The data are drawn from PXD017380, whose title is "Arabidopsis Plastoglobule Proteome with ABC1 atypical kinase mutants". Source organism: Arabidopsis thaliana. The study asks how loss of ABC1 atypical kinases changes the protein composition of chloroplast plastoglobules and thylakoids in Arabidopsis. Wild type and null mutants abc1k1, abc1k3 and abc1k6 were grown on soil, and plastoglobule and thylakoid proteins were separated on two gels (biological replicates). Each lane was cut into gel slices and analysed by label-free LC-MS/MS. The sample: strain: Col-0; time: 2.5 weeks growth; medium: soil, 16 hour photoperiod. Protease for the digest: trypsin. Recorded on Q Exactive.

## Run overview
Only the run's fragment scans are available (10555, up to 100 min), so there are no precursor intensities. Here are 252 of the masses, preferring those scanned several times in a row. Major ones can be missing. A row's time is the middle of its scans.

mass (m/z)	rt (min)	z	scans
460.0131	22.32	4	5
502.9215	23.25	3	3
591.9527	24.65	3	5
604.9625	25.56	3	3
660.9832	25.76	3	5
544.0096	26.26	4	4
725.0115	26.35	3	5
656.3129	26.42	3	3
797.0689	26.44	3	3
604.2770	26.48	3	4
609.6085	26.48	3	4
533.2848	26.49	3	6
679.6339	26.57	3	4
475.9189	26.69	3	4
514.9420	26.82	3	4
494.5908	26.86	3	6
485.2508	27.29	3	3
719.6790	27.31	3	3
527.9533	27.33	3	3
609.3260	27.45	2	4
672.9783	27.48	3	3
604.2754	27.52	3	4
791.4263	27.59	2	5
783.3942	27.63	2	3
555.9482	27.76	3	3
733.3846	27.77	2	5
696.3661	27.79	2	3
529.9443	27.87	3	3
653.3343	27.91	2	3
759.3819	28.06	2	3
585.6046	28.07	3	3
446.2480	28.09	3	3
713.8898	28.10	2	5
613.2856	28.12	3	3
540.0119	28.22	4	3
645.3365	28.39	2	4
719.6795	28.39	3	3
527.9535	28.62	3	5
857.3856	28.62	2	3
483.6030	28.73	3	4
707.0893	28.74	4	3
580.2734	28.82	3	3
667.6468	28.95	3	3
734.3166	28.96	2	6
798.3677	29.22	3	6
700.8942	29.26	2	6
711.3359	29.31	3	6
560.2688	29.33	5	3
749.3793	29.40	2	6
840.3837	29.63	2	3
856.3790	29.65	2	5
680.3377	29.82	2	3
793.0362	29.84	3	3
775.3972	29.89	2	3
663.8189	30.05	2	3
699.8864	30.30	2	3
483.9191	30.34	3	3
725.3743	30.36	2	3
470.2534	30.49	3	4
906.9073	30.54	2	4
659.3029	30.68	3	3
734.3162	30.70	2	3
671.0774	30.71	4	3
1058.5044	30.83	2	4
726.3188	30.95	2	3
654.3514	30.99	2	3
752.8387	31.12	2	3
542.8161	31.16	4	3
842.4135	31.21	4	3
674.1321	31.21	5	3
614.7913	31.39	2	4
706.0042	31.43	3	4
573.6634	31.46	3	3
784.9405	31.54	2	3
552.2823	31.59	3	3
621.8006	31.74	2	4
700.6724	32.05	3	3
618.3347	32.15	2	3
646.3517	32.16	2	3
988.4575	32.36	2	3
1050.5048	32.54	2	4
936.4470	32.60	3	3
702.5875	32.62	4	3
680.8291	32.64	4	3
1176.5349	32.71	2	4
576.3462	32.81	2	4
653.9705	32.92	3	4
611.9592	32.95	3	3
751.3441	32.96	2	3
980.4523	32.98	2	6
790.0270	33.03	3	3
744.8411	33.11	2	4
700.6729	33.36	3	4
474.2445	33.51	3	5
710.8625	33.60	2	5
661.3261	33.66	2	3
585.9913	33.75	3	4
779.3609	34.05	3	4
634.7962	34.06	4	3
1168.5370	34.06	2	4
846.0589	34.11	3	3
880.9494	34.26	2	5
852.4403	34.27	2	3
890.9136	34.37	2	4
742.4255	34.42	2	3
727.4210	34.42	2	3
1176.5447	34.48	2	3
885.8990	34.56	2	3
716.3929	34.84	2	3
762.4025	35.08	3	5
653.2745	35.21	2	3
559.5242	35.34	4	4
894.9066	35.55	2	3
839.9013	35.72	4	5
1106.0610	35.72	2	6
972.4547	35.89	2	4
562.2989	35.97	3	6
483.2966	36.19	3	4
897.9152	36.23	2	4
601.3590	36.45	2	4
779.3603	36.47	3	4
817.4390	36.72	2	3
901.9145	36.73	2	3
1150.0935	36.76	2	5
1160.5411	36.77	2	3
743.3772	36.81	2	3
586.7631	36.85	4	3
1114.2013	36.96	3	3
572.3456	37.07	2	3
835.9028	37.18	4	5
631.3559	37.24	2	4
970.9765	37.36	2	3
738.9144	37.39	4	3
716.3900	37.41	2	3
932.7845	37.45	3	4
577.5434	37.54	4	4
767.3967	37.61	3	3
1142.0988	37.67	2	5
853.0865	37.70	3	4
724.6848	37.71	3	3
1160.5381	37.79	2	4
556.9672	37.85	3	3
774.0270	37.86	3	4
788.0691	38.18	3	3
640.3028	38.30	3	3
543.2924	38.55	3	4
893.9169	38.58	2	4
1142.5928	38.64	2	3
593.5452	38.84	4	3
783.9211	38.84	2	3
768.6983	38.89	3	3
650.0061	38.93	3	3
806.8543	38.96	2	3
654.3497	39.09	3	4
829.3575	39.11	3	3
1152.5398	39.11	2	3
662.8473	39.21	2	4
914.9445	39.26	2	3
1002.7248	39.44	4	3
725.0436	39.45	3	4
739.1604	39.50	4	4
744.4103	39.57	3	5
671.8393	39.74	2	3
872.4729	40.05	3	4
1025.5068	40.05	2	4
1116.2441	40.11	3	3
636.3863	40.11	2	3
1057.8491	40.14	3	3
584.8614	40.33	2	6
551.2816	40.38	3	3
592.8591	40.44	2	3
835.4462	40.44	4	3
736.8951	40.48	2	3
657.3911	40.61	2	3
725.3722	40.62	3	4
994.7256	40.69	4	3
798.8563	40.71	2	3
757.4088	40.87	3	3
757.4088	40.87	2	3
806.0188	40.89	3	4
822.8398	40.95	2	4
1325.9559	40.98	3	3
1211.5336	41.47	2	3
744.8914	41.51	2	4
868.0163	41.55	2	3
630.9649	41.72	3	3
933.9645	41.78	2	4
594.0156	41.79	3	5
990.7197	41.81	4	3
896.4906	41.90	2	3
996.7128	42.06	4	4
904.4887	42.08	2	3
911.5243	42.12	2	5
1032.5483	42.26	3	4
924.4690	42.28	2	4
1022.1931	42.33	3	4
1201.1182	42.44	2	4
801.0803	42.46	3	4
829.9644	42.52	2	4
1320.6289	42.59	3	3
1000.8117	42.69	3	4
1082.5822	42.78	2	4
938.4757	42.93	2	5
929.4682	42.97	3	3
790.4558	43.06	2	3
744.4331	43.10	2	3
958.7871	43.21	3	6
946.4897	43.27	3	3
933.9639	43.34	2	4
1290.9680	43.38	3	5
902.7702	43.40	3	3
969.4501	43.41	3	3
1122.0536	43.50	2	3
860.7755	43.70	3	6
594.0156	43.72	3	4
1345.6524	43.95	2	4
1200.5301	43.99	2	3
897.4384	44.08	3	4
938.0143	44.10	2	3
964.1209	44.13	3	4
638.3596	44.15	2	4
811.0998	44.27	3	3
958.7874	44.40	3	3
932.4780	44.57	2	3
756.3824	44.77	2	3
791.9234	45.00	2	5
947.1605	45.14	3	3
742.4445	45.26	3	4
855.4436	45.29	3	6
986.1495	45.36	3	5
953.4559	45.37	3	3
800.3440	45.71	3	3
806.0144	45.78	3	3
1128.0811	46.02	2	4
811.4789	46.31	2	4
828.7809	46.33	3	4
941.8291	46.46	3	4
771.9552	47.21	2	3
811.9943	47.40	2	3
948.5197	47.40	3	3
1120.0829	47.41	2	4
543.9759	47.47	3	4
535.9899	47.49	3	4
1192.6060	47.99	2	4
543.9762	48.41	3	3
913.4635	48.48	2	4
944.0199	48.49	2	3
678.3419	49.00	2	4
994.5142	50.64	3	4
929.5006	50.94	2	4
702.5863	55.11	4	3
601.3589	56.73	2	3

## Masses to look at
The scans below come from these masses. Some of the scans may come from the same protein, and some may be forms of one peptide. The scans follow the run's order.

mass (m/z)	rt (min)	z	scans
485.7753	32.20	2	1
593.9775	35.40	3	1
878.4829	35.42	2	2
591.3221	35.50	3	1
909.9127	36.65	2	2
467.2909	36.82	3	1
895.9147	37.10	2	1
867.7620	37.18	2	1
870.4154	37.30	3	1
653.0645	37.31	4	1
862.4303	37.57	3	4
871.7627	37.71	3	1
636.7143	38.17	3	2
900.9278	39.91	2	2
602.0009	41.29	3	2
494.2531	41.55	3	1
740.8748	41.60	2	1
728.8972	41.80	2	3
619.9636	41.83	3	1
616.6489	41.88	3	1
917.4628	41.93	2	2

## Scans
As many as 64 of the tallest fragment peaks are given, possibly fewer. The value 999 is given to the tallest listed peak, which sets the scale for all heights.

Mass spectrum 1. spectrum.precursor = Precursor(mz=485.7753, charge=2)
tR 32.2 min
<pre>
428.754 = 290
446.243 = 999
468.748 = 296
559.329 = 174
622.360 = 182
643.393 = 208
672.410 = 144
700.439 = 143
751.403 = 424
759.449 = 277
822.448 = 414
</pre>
Marked peaks: 428.754 y7^2+, 446.243 y3, 559.329 y4, 622.360 b6, 672.410 y5, 759.449 y6
Ranking: {"NPSLLPW(+15.99)K": "60%", "NPSLLP(+15.99)WK": "15%", "another sequence or form": "25%"}
Same sequence; the site is what is uncertain.
Source protein: Glyceraldehyde-3-phosphate dehydrogenase GAPA1, chloroplastic (GAPA1, P25856), if the peptide is right

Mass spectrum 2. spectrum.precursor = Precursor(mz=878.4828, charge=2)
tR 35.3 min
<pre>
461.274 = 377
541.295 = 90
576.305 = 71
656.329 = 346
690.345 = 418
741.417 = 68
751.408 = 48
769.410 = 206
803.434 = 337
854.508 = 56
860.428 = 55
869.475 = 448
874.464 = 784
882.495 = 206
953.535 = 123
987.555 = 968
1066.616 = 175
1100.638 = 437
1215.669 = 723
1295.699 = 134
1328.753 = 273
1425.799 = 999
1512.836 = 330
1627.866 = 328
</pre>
Marked peaks: 461.274 y5, 541.295 b5, 576.305 y6, 656.329 b6, 690.345 y7, 741.417 a7, 751.408 b7-H2O, 769.410 b7, 803.434 y8, 854.508 a8, 869.475 precursor-H2O^2+, 874.464 y9, 882.495 b8, 953.535 b9, 987.555 y10, 1066.616 b10, 1100.638 y11, 1215.669 y12, 1295.699 b12, 1328.753 y13, 1425.799 y14, 1512.836 y15, 1627.866 y16
Ranking: {"KDSPLDIIAINDTGGVK": "99%"}
Source protein: Glyceraldehyde-3-phosphate dehydrogenase GAPA1, chloroplastic (GAPA1, P25856)

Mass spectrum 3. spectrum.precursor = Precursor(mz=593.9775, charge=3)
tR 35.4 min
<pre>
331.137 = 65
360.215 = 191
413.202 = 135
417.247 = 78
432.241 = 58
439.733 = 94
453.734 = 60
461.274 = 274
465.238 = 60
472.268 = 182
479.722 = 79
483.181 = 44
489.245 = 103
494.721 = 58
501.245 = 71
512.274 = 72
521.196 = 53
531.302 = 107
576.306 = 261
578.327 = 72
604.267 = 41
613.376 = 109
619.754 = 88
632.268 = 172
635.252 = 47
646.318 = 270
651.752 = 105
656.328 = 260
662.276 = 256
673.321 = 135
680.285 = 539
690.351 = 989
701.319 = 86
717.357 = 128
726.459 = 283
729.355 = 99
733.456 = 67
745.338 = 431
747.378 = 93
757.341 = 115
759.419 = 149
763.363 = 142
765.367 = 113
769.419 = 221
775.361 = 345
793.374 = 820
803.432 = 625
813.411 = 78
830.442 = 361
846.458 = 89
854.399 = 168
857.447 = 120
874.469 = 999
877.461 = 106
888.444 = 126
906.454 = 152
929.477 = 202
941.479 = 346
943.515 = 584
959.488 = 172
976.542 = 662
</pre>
Marked peaks: 453.734 b8^2+, 461.274 y5, 489.245 b9^2+, 576.306 y6, 662.276 b6-H2O, 673.321 y7-NH3, 680.285 b6, 690.351 y7, 775.361 b7-H2O, 793.374 b7, 803.432 y8, 857.447 y9-NH3, 874.469 y9, 888.444 b8-H2O, 906.454 b8, 959.488 b9-H2O
Ranking: {"KDSPLDIIAINDTGGVK with an aluminium ion in place of three protons (+23.958 Da); the site is not settled": "40%", "another sequence or form": "60%"}
Source protein: Glyceraldehyde-3-phosphate dehydrogenase GAPA1, chloroplastic (GAPA1, P25856), if the peptide is right

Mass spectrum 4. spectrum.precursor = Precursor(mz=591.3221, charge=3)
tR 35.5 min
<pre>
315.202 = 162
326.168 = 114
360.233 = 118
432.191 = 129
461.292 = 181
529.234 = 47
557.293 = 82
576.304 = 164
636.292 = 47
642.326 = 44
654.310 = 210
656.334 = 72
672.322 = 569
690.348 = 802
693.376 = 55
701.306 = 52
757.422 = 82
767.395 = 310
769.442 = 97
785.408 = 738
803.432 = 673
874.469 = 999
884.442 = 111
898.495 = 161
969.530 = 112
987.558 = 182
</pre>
Compared with scan 2, the neutral mass is about 15.99 Da heavier. Shared peaks include that scan's y6, y7, y8, y9 and y10. Shifted by that mass: that scan's b5 to 557.293, b6 to 672.322, b7 to 785.408, b8 to 898.495, b9 to 969.530.
Marked peaks: 557.293 b5, 576.304 y6, 654.310 b6-H2O, 672.322 b6, 690.348 y7, 767.395 b7-H2O, 785.408 b7, 803.432 y8, 874.469 y9, 898.495 b8, 969.530 b9, 987.558 y10
Ranking: {"KDSP(+15.99)LDIIAINDTGGVK": "70%", "another sequence or form": "30%"}
Source protein: Glyceraldehyde-3-phosphate dehydrogenase GAPA1, chloroplastic (GAPA1, P25856), if the peptide is right

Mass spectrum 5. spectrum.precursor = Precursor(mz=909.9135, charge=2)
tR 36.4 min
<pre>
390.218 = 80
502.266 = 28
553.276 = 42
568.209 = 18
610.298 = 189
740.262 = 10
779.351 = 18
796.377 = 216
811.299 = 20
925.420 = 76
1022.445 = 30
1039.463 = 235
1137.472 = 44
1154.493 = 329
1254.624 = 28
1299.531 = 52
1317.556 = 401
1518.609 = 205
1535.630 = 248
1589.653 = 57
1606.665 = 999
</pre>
Marked peaks: 502.266 b4, 553.276 y4, 568.209 AW(+31.99)YD internal, 610.298 y5, 779.351 y6-NH3, 796.377 y6, 925.420 y7, 1022.445 y8-NH3, 1039.463 y8, 1137.472 y9-NH3, 1154.493 y9, 1317.556 y10, 1518.609 y11-NH3, 1535.630 y11, 1606.665 y12
Ranking: {"VIAW(+31.99)YDNEWGYSQR": "90%"}
Source protein: Glyceraldehyde-3-phosphate dehydrogenase GAPA1, chloroplastic (GAPA1, P25856) (or a close relative)

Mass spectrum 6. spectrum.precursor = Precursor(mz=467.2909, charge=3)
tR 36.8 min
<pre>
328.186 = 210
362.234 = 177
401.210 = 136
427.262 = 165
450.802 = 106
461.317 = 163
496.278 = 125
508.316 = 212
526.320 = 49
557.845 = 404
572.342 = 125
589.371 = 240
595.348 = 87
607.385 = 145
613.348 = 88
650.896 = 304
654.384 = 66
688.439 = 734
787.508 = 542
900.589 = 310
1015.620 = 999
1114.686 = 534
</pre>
Marked peaks: 328.186 VDL internal, 362.234 y3, 450.802 y8^2+, 461.317 y4, 508.316 y9^2+, 557.845 y10^2+, 572.342 y5-NH3, 589.371 y5, 595.348 b6-H2O, 607.385 y11^2+, 613.348 b6, 650.896 y12^2+, 688.439 y6, 787.508 y7, 900.589 y8, 1015.620 y9, 1114.686 y10
Ranking: {"VSVVDLVVQVSKK": "99%"}
Source protein: Glyceraldehyde-3-phosphate dehydrogenase GAPA1, chloroplastic (GAPA1, P25856) (or a close relative)

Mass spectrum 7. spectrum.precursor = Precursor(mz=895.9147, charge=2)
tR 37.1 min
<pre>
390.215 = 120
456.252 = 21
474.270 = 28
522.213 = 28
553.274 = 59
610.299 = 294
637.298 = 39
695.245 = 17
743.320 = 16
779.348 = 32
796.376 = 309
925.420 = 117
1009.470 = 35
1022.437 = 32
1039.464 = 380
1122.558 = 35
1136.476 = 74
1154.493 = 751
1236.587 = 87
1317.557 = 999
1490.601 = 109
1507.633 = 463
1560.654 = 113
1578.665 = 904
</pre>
Relative to scan 5, this peptide measures about 28.00 Da lighter. Shared peaks include that scan's y4, y5, y6, y7, y8, y9 and y10. Moved by the same mass: scan 5's b4 to 474.270, y11 to 1507.633, y12 to 1578.665.
Marked peaks: 390.215 y3, 474.270 b4, 553.274 y4, 610.299 y5, 779.348 y6-NH3, 796.376 y6, 925.420 y7, 1022.437 y8-NH3, 1039.464 y8, 1136.476 y9-H2O, 1154.493 y9, 1317.557 y10, 1490.601 y11-NH3, 1507.633 y11, 1560.654 y12-H2O, 1578.665 y12
Ranking: {"VIAW(+3.99)YDNEWGYSQR": "90%"}
Source protein: Glyceraldehyde-3-phosphate dehydrogenase GAPA1, chloroplastic (GAPA1, P25856) (or a close relative)

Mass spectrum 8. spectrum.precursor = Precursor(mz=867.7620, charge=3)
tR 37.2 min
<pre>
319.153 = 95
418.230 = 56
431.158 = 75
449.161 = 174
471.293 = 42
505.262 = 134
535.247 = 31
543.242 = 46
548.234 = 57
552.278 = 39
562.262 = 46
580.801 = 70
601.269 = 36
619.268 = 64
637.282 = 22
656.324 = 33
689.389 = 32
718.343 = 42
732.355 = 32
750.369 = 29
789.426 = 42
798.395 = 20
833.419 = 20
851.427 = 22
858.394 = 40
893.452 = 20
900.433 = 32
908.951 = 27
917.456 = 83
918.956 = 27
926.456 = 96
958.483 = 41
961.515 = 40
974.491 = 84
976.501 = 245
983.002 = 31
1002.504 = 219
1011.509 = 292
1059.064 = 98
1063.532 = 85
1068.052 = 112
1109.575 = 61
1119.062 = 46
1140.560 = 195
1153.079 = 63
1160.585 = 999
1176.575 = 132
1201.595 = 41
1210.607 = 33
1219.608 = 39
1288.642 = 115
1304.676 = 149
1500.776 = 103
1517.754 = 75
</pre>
Marked peaks: 418.230 y4, 449.161 b4-H2O, 505.262 y5, 562.262 b5-H2O, 619.268 b6-H2O, 637.282 b6, 689.389 y7, 732.355 b7-H2O, 750.369 b7, 917.456 y18-H2O^2+, 926.456 y18^2+, 958.483 y10-H2O, 974.491 y19-NH3^2+, 976.501 y10, 983.002 y19^2+, 1002.504 y20-H2O^2+, 1011.509 y20^2+, 1063.532 y11, 1068.052 y21^2+, 1109.575 y22-H2O^2+, 1153.079 y23-H2O^2+, 1176.575 y12, 1210.607 y24-H2O^2+, 1219.608 y24^2+, 1304.676 y13, 1500.776 y15-H2O
Ranking: {"YDSTLGIFDADVKP(+15.99)SGETAISVDGK": "65%", "another sequence or form": "35%"}
Source protein: Glyceraldehyde-3-phosphate dehydrogenase GAPA1, chloroplastic (GAPA1, P25856), if the peptide is right

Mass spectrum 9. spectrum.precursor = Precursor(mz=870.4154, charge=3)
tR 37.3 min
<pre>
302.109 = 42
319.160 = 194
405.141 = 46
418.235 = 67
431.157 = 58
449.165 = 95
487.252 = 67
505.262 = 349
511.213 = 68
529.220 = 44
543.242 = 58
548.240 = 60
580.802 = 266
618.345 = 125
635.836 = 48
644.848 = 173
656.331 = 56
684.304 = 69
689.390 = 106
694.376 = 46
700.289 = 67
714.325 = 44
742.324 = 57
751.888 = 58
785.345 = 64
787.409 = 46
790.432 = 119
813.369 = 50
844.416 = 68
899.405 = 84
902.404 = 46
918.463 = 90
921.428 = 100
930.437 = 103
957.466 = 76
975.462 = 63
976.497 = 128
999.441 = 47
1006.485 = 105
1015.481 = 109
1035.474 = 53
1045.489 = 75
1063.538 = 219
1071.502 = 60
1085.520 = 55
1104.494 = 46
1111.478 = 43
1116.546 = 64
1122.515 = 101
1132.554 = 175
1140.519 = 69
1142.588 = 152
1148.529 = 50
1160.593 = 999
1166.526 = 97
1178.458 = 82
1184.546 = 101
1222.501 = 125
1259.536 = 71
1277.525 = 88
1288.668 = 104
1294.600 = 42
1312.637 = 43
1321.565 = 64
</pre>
Marked peaks: 319.160 y3, 418.235 y4, 449.165 b4-H2O, 487.252 y5-H2O, 505.262 y5, 543.242 PSGETA internal, 580.802 y12^2+, 618.345 y6, 635.836 y13-H2O^2+, 644.848 y13^2+, 689.390 y7, 694.376 y14^2+, 751.888 y15^2+, 787.409 y16^2+, 790.432 y8, 921.428 y18-H2O^2+, 930.437 y18^2+, 976.497 y10, 1006.485 y20-H2O^2+, 1015.481 y20^2+, 1063.538 y11, 1142.588 y12-H2O, 1160.593 y12, 1222.501 b11, 1288.668 y13, 1321.565 b12
Ranking: {"YDSTLGIFDADVKPSGETAISVDGK + an aluminium ion in place of three protons (+23.958 Da) (site open)": "90%"}
Source protein: Glyceraldehyde-3-phosphate dehydrogenase GAPA1, chloroplastic (GAPA1, P25856)

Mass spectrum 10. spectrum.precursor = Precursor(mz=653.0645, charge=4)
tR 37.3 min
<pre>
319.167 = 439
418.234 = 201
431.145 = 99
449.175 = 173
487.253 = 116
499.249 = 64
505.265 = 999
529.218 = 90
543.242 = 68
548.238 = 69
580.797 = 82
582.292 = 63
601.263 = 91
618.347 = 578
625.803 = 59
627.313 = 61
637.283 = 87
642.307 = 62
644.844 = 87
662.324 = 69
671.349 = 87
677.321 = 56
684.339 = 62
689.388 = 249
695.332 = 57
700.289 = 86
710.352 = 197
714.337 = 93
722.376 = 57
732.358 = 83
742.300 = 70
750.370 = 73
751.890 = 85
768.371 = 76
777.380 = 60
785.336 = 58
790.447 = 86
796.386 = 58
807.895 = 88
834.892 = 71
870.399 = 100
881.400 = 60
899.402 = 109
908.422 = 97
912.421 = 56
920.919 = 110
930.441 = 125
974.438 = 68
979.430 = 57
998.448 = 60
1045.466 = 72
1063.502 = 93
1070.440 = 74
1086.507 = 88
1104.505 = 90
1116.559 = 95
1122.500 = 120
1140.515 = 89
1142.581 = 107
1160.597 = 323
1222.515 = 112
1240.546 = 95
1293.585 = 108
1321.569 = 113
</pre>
Marked peaks: 319.167 y3, 418.234 y4, 449.175 b4-H2O, 487.253 y5-H2O, 505.265 y5, 543.242 PSGETA internal, 580.797 y12^2+, 618.347 y6, 637.283 b6, 644.844 y13^2+, 677.321 y20^3+, 689.388 y7, 722.376 a7, 732.358 b7-H2O, 750.370 b7, 751.890 y15^2+, 790.447 y8, 930.441 y18^2+, 1063.502 y21-NH3^2+, 1142.581 y12-H2O, 1160.597 y12, 1222.515 b11, 1321.569 b12
Ranking: {"YDSTLGIFDADVKPSGETAISVDGK + an aluminium ion in place of three protons (+23.958 Da) (site open)": "40%", "another sequence or form": "60%"}
Source protein: Glyceraldehyde-3-phosphate dehydrogenase GAPA1, chloroplastic (GAPA1, P25856), if the peptide is right

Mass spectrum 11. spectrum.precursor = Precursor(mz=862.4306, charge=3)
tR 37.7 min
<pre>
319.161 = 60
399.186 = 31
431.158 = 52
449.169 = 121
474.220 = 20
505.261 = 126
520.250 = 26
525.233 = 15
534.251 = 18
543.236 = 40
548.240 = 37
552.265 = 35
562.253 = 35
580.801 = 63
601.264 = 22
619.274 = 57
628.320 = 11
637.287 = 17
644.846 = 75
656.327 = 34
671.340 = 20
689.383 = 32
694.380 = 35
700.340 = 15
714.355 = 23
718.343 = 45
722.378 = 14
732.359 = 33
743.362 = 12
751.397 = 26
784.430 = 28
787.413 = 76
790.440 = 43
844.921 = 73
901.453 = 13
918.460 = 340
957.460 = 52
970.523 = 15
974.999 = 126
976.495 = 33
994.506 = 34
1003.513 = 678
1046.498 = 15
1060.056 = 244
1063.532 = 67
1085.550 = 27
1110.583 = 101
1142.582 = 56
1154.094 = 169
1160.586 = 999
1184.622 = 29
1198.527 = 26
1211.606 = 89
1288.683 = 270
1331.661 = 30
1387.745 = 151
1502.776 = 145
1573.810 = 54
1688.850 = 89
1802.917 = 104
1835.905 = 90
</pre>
Compared with scan 9, this peptide measures about 23.95 Da lighter. The peaks in common include scan 9's y10, y11, y12, y12^2+, y13, y13^2+, y14^2+ and y16^2+. Moved by the same mass, divided by the ion's charge: scan 9's b11 to 1198.527, y18^2+ to 918.460, y20^2+ to 1003.513.
Marked peaks: 319.161 y3, 449.169 b4-H2O, 505.261 y5, 562.253 b5-H2O, 580.801 y12^2+, 619.274 b6-H2O, 637.287 b6, 644.846 y13^2+, 689.383 y7, 694.380 y14^2+, 732.359 b7-H2O, 787.413 y16^2+, 790.440 y8, 844.921 y17^2+, 901.453 y9-H2O, 918.460 y18^2+, 974.999 y19^2+, 976.495 y10, 994.506 y20-H2O^2+, 1003.513 y20^2+, 1046.498 y11-NH3, 1060.056 y21^2+, 1063.532 y11, 1110.583 y22^2+, 1142.582 y12-H2O, 1154.094 y23^2+, 1160.586 y12, 1198.527 b11, 1211.606 y24^2+, 1288.683 y13, 1387.745 y14, 1502.776 y15, 1573.810 y16, 1688.850 y17, 1835.905 y18
Ranking: {"YDSTLGIFDADVKPSGETAISVDGK": "99%"}
Source protein: Glyceraldehyde-3-phosphate dehydrogenase GAPA1, chloroplastic (GAPA1, P25856)

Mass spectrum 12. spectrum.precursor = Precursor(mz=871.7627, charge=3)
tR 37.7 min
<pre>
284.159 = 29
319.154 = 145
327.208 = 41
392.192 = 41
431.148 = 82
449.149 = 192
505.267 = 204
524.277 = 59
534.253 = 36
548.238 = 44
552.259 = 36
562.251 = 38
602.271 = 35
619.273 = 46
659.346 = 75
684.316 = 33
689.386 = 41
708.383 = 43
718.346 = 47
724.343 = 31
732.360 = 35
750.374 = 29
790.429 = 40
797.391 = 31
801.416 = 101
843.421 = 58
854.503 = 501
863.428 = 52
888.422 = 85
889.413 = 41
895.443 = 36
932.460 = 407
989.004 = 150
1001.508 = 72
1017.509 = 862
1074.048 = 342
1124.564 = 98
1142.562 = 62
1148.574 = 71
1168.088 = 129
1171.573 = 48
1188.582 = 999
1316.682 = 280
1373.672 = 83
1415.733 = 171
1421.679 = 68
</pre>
Against scan 11, this peptide measures about 28.00 Da heavier. The peaks in common include scan 11's y5, y7 and y8. Shifted by that mass, divided by the ion's charge: scan 11's y12 to 1188.582, y13 to 1316.682, y14 to 1415.733, y14^2+ to 708.383, y16^2+ to 801.416.
Marked peaks: 505.267 y5, 562.251 b5-H2O, 619.273 b6-H2O, 689.386 y7, 708.383 y14^2+, 732.360 b7-H2O, 750.374 b7, 790.429 y8, 801.416 y16^2+, 932.460 y18^2+, 989.004 y19^2+, 1017.509 y20^2+, 1074.048 y21^2+, 1124.564 y22^2+, 1168.088 y23^2+, 1171.573 y12-NH3, 1188.582 y12, 1316.682 y13, 1415.733 y14
Ranking: {"YDSTLGIFDADVKPS(+27.99)GETAISVDGK": "85%", "another sequence or form": "15%"}
Source protein: Glyceraldehyde-3-phosphate dehydrogenase GAPA1, chloroplastic (GAPA1, P25856)

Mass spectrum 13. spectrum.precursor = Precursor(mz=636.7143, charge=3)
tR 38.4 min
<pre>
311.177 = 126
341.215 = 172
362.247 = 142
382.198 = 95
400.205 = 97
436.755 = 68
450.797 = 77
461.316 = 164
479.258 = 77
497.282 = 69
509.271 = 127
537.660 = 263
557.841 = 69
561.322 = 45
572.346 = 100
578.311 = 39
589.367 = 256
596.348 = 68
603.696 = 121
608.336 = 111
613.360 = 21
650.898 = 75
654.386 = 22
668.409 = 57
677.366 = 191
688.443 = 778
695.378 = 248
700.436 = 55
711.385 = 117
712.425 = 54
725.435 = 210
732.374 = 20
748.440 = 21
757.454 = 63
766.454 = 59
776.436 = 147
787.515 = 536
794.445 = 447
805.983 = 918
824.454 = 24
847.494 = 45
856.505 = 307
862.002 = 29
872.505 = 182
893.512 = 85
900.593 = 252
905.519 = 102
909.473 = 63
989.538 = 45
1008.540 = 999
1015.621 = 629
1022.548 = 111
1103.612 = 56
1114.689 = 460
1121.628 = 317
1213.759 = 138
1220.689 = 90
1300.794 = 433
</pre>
Against scan 6, the neutral mass is about 508.27 Da heavier. The peaks in common include that scan's y6, y7, y8, y8^2+, y9, y10, y10^2+ and y12^2+. Moved by the same mass: scan 6's b6 to 1121.628 (b11 here).
Marked peaks: 362.247 y3, 450.797 y8^2+, 461.316 y4, 509.271 b5, 537.660 y15^3+, 557.841 y10^2+, 572.346 y5-NH3, 589.367 y5, 596.348 PNVSVV internal, 608.336 b6, 650.898 y12^2+, 677.366 b7-H2O, 688.443 y6, 695.378 b7, 700.436 y13^2+, 748.440 y14-H2O^2+, 757.454 y14^2+, 766.454 a8, 776.436 b8-H2O, 787.515 y7, 794.445 b8, 805.983 y15^2+, 847.494 y16-H2O^2+, 856.505 y16^2+, 872.505 b17-H2O^2+, 893.512 b9, 900.593 y8, 1008.540 b10, 1015.621 y9, 1103.612 b11-H2O, 1114.689 y10, 1121.628 b11, 1213.759 y11, 1220.689 b12, 1300.794 y12
Ranking: {"VPTPNVSVVDLVVQVSKK": "85%", "PVTPNVSVVDLVVQVSKK": "15%"}
Two adjacent residues could be the other way round.
Source protein: Glyceraldehyde-3-phosphate dehydrogenase GAPA1, chloroplastic (GAPA1, P25856) (or a close relative)

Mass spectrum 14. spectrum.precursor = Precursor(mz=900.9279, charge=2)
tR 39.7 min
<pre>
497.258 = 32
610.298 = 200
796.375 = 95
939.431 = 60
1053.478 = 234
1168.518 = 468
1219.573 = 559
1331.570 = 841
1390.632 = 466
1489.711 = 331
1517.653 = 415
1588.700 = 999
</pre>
Compared with scan 7, the neutral mass is about 10.03 Da heavier. Shared peaks include that scan's y5 and y6. Moved by the same mass: that scan's y11 to 1517.653, y12 to 1588.700.
Marked peaks: 610.298 y5, 796.375 y6, 939.431 y7, 1053.478 y8, 1168.518 y9, 1331.570 y10, 1517.653 y11, 1588.700 y12
Ranking: {"VIAWYDNE(+14.02)WGYSQR": "90%"}
Source protein: Glyceraldehyde-3-phosphate dehydrogenase GAPA1, chloroplastic (GAPA1, P25856) (or a close relative)

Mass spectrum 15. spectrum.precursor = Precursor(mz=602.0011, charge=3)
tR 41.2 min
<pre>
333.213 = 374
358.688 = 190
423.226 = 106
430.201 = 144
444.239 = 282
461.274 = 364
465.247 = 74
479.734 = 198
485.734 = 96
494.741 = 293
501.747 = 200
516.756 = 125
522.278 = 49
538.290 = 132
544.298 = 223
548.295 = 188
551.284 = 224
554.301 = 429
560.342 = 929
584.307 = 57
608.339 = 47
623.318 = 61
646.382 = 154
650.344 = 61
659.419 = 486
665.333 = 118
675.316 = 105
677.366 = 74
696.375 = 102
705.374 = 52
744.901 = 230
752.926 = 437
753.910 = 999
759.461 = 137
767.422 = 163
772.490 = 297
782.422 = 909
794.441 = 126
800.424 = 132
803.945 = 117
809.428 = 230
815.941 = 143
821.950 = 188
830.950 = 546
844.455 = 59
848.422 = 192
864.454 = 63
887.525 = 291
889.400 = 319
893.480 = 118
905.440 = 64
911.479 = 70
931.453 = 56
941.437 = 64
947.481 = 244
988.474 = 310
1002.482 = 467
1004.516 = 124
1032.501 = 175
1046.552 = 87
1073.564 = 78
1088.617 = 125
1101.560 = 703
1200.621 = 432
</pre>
Against scan 13, this peptide measures about 104.14 Da lighter. The peaks in common include scan 13's b6 and b8. Shifted by that mass, divided by the ion's charge: scan 13's y9 to 911.479 (y8 here), y14^2+ to 705.374 (y13^2+ here), y15^2+ to 753.910 (y14^2+ here).
Marked peaks: 333.213 y3, 444.239 y4-NH3, 461.274 y4, 560.342 y5, 608.339 b6, 659.419 y6, 677.366 b7-H2O, 696.375 y13-H2O^2+, 705.374 y13^2+, 744.901 y14-H2O^2+, 753.910 y14^2+, 772.490 y7, 794.441 b8, 844.455 y16-NH3^2+, 893.480 y8-H2O, 911.479 y8, 1032.501 b10
Ranking: {"VPTPNVSVVDLVVQVSK plus an aluminium ion in place of three protons (+23.958 Da), site not determined": "90%"}
Source protein: Glyceraldehyde-3-phosphate dehydrogenase GAPA1, chloroplastic (GAPA1, P25856) (or a close relative)

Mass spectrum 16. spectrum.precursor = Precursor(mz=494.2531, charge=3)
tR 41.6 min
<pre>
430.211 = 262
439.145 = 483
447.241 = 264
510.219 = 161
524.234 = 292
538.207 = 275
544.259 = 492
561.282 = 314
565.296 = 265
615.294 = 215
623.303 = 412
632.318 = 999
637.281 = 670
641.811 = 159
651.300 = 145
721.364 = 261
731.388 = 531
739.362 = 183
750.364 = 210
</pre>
Marked peaks: 430.211 y3-NH3, 439.145 D(+23.96)LAD internal, 447.241 y3, 544.259 y4-NH3, 561.282 y4, 615.294 y5-NH3, 632.318 y5, 637.281 b6, 641.811 y11^2+, 731.388 y6, 750.364 b7
Ranking: {"VVDLADIVANNWK and an aluminium ion in place of three protons (+23.958 Da), position not fixed by the fragments": "90%"}
Source protein: Glyceraldehyde-3-phosphate dehydrogenase GAPA1, chloroplastic (GAPA1, P25856) (or a close relative)

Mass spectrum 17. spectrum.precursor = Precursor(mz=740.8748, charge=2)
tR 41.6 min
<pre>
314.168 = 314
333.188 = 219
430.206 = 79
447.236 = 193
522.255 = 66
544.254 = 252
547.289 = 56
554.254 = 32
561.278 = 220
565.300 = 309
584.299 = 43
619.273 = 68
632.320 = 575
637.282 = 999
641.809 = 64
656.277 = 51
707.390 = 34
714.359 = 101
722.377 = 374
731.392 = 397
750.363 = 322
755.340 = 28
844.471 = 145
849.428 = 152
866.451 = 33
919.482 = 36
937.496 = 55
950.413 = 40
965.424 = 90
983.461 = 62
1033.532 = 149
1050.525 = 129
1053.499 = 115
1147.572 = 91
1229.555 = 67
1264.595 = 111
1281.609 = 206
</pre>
Same neutral mass as scan 16, at another charge and at about the same time. A modification may sit on another residue here, which would move the fragments between the two sites. Recurring here: scan 16's b6, b7, y3, y4, y5, y6 and y11^2+.
Marked peaks: 314.168 b3, 333.188 y2, 430.206 y3-NH3, 447.236 y3, 544.254 y4-NH3, 561.278 y4, 584.299 y10^2+, 619.273 b6-H2O, 632.320 y5, 637.282 b6, 641.809 y11^2+, 714.359 y6-NH3, 731.392 y6, 750.363 b7, 844.471 y7, 849.428 b8, 965.424 y8-H2O, 983.461 y8, 1264.595 y11-H2O
Ranking: {"VVDLADIVANNWK with an aluminium ion in place of three protons (+23.958 Da) (unlocalised)": "90%"}
Source protein: Glyceraldehyde-3-phosphate dehydrogenase GAPA1, chloroplastic (GAPA1, P25856) (or a close relative)

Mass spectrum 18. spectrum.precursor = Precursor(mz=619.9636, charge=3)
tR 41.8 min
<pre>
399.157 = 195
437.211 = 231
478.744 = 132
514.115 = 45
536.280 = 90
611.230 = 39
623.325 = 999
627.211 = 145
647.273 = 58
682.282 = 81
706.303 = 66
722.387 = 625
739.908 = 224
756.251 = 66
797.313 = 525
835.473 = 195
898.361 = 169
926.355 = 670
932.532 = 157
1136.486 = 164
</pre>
Marked peaks: 437.211 y3, 536.280 y4, 623.325 y5, 682.282 b6, 722.387 y6, 797.313 b7, 835.473 y7, 898.361 a8, 926.355 b8, 932.532 y8, 1136.486 b10
Ranking: {"GILDVC(+57.02)DEPLVSVDFR with an aluminium ion in place of three protons (+23.958 Da) (unlocalised)": "90%"}
Source protein: Glyceraldehyde-3-phosphate dehydrogenase GAPA1, chloroplastic (GAPA1, P25856) (or a close relative)

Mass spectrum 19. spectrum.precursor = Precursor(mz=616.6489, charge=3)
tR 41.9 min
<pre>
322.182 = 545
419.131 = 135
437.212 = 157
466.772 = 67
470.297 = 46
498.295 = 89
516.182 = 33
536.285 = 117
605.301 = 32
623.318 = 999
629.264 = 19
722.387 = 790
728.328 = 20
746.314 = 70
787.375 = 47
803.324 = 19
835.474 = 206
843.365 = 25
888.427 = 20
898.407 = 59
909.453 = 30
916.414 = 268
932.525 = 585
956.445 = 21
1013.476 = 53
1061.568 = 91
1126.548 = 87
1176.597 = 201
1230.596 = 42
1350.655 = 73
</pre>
Relative to scan 18, this peptide measures about 9.94 Da lighter. The peaks in common include scan 18's y3, y4, y5, y6, y7 and y8. Moved by the same mass: scan 18's b7 to 787.375, b8 to 916.414, b10 to 1126.548.
Marked peaks: 437.212 y3, 466.772 y8^2+, 470.297 a5, 498.295 b5, 516.182 C(+71.04)DEP internal, 536.285 y4, 605.301 y5-H2O, 623.318 y5, 722.387 y6, 787.375 b7, 835.474 y7, 898.407 b8-H2O, 916.414 b8, 932.525 y8, 1013.476 b9, 1061.568 y9, 1126.548 b10, 1176.597 y10, 1350.655 y11
Ranking: {"GILDVC(+71.04)DEPLVSVDFR": "90%"}
Source protein: Glyceraldehyde-3-phosphate dehydrogenase GAPA1, chloroplastic (GAPA1, P25856) (or a close relative)

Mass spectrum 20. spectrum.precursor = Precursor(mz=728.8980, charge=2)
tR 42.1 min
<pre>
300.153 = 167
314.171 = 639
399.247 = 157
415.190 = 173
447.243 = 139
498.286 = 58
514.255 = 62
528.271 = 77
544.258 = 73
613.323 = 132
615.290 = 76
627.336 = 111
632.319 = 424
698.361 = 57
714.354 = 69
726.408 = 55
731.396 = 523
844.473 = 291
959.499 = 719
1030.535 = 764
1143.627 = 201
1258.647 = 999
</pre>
Against scan 17, the neutral mass is about 23.95 Da lighter. Recurring here: scan 17's b3, y3, y5, y6 and y7. Moved by the same mass: scan 17's b6 to 613.323, b7 to 726.408, y8 to 959.499.
Marked peaks: 314.171 b3, 447.243 y3, 498.286 b5, 544.258 y4-NH3, 613.323 b6, 615.290 y5-NH3, 632.319 y5, 714.354 y6-NH3, 726.408 b7, 731.396 y6, 844.473 y7, 959.499 y8, 1030.535 y9, 1143.627 y10, 1258.647 y11
Ranking: {"VVDLADIVANNWK": "99%"}
Source protein: Glyceraldehyde-3-phosphate dehydrogenase GAPA1, chloroplastic (GAPA1, P25856) (or a close relative)

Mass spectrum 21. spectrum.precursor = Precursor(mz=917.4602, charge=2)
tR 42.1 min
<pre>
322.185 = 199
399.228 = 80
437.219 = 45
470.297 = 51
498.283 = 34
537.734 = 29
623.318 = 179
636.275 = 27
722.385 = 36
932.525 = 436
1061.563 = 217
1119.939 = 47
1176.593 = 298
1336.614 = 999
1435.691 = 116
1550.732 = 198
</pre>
Against scan 19, the neutral mass is about 14.02 Da lighter. The peaks in common include that scan's b5, y3, y5, y6, y8, y9 and y10. Shifted by that mass: scan 19's y11 to 1336.614.
Marked peaks: 322.185 y2, 399.228 b4, 437.219 y3, 470.297 a5, 498.283 b5, 623.318 y5, 722.385 y6, 932.525 y8, 1061.563 y9, 1176.593 y10, 1336.614 y11, 1435.691 y12, 1550.732 y13
Ranking: {"GILDVC(+57.02)DEPLVSVDFR": "99%"}
Source protein: Glyceraldehyde-3-phosphate dehydrogenase GAPA1, chloroplastic (GAPA1, P25856) (or a close relative)

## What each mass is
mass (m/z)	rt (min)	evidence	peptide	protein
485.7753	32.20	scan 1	NPSLLPW(+15.99)K (uncertain)	GAPA1, if the peptide is right
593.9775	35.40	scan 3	KDSPLDIIAINDTGGVK with an aluminium ion in place of three protons (+23.958 Da); the site is not settled (only a guess)	GAPA1, if the peptide is right
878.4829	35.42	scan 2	KDSPLDIIAINDTGGVK	GAPA1
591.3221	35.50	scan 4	KDSP(+15.99)LDIIAINDTGGVK (uncertain)	GAPA1, if the peptide is right
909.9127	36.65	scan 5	VIAW(+31.99)YDNEWGYSQR	GAPA1 (or a close relative)
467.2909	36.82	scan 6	VSVVDLVVQVSKK	GAPA1 (or a close relative)
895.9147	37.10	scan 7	VIAW(+3.99)YDNEWGYSQR	GAPA1 (or a close relative)
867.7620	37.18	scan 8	YDSTLGIFDADVKP(+15.99)SGETAISVDGK (uncertain)	GAPA1, if the peptide is right
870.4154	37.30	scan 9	YDSTLGIFDADVKPSGETAISVDGK with an aluminium ion in place of three protons (+23.958 Da) (unlocalised)	GAPA1
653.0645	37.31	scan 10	YDSTLGIFDADVKPSGETAISVDGK with an aluminium ion in place of three protons (+23.958 Da); the site is not settled (only a guess)	GAPA1, if the peptide is right
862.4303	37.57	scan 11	YDSTLGIFDADVKPSGETAISVDGK	GAPA1
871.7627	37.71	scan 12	YDSTLGIFDADVKPS(+27.99)GETAISVDGK	GAPA1
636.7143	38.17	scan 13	VPTPNVSVVDLVVQVSKK	GAPA1 (or a close relative)
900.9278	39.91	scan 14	VIAWYDNE(+14.02)WGYSQR	GAPA1 (or a close relative)
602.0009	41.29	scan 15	VPTPNVSVVDLVVQVSK, carrying an aluminium ion in place of three protons (+23.958 Da) at an undetermined site	GAPA1 (or a close relative)
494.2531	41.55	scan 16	VVDLADIVANNWK and an aluminium ion in place of three protons (+23.958 Da), position not fixed by the fragments	GAPA1 (or a close relative)
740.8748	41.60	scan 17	VVDLADIVANNWK and an aluminium ion in place of three protons (+23.958 Da), position not fixed by the fragments	GAPA1 (or a close relative)
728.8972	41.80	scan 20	VVDLADIVANNWK	GAPA1 (or a close relative)
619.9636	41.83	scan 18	GILDVC(+57.02)DEPLVSVDFR with an aluminium ion in place of three protons (+23.958 Da) (unlocalised)	GAPA1 (or a close relative)
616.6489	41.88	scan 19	GILDVC(+71.04)DEPLVSVDFR	GAPA1 (or a close relative)
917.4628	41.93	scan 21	GILDVC(+57.02)DEPLVSVDFR	GAPA1 (or a close relative)

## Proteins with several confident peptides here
- Scans 2, 5, 6, 7, 9, 11, 12, 13, 14, 15, 16, 17, 18, 19, 20 and 21: 8 peptides of Glyceraldehyde-3-phosphate dehydrogenase GAPA1, chloroplastic (GAPA1, P25856). These scans cover residues 84-100, 108-132, 295-312, 332-347 and 370-396 of its 396 residues. 6 of the peptides could also come from a close relative. Scans 1, 3, 4, 8 and 10 may belong here too.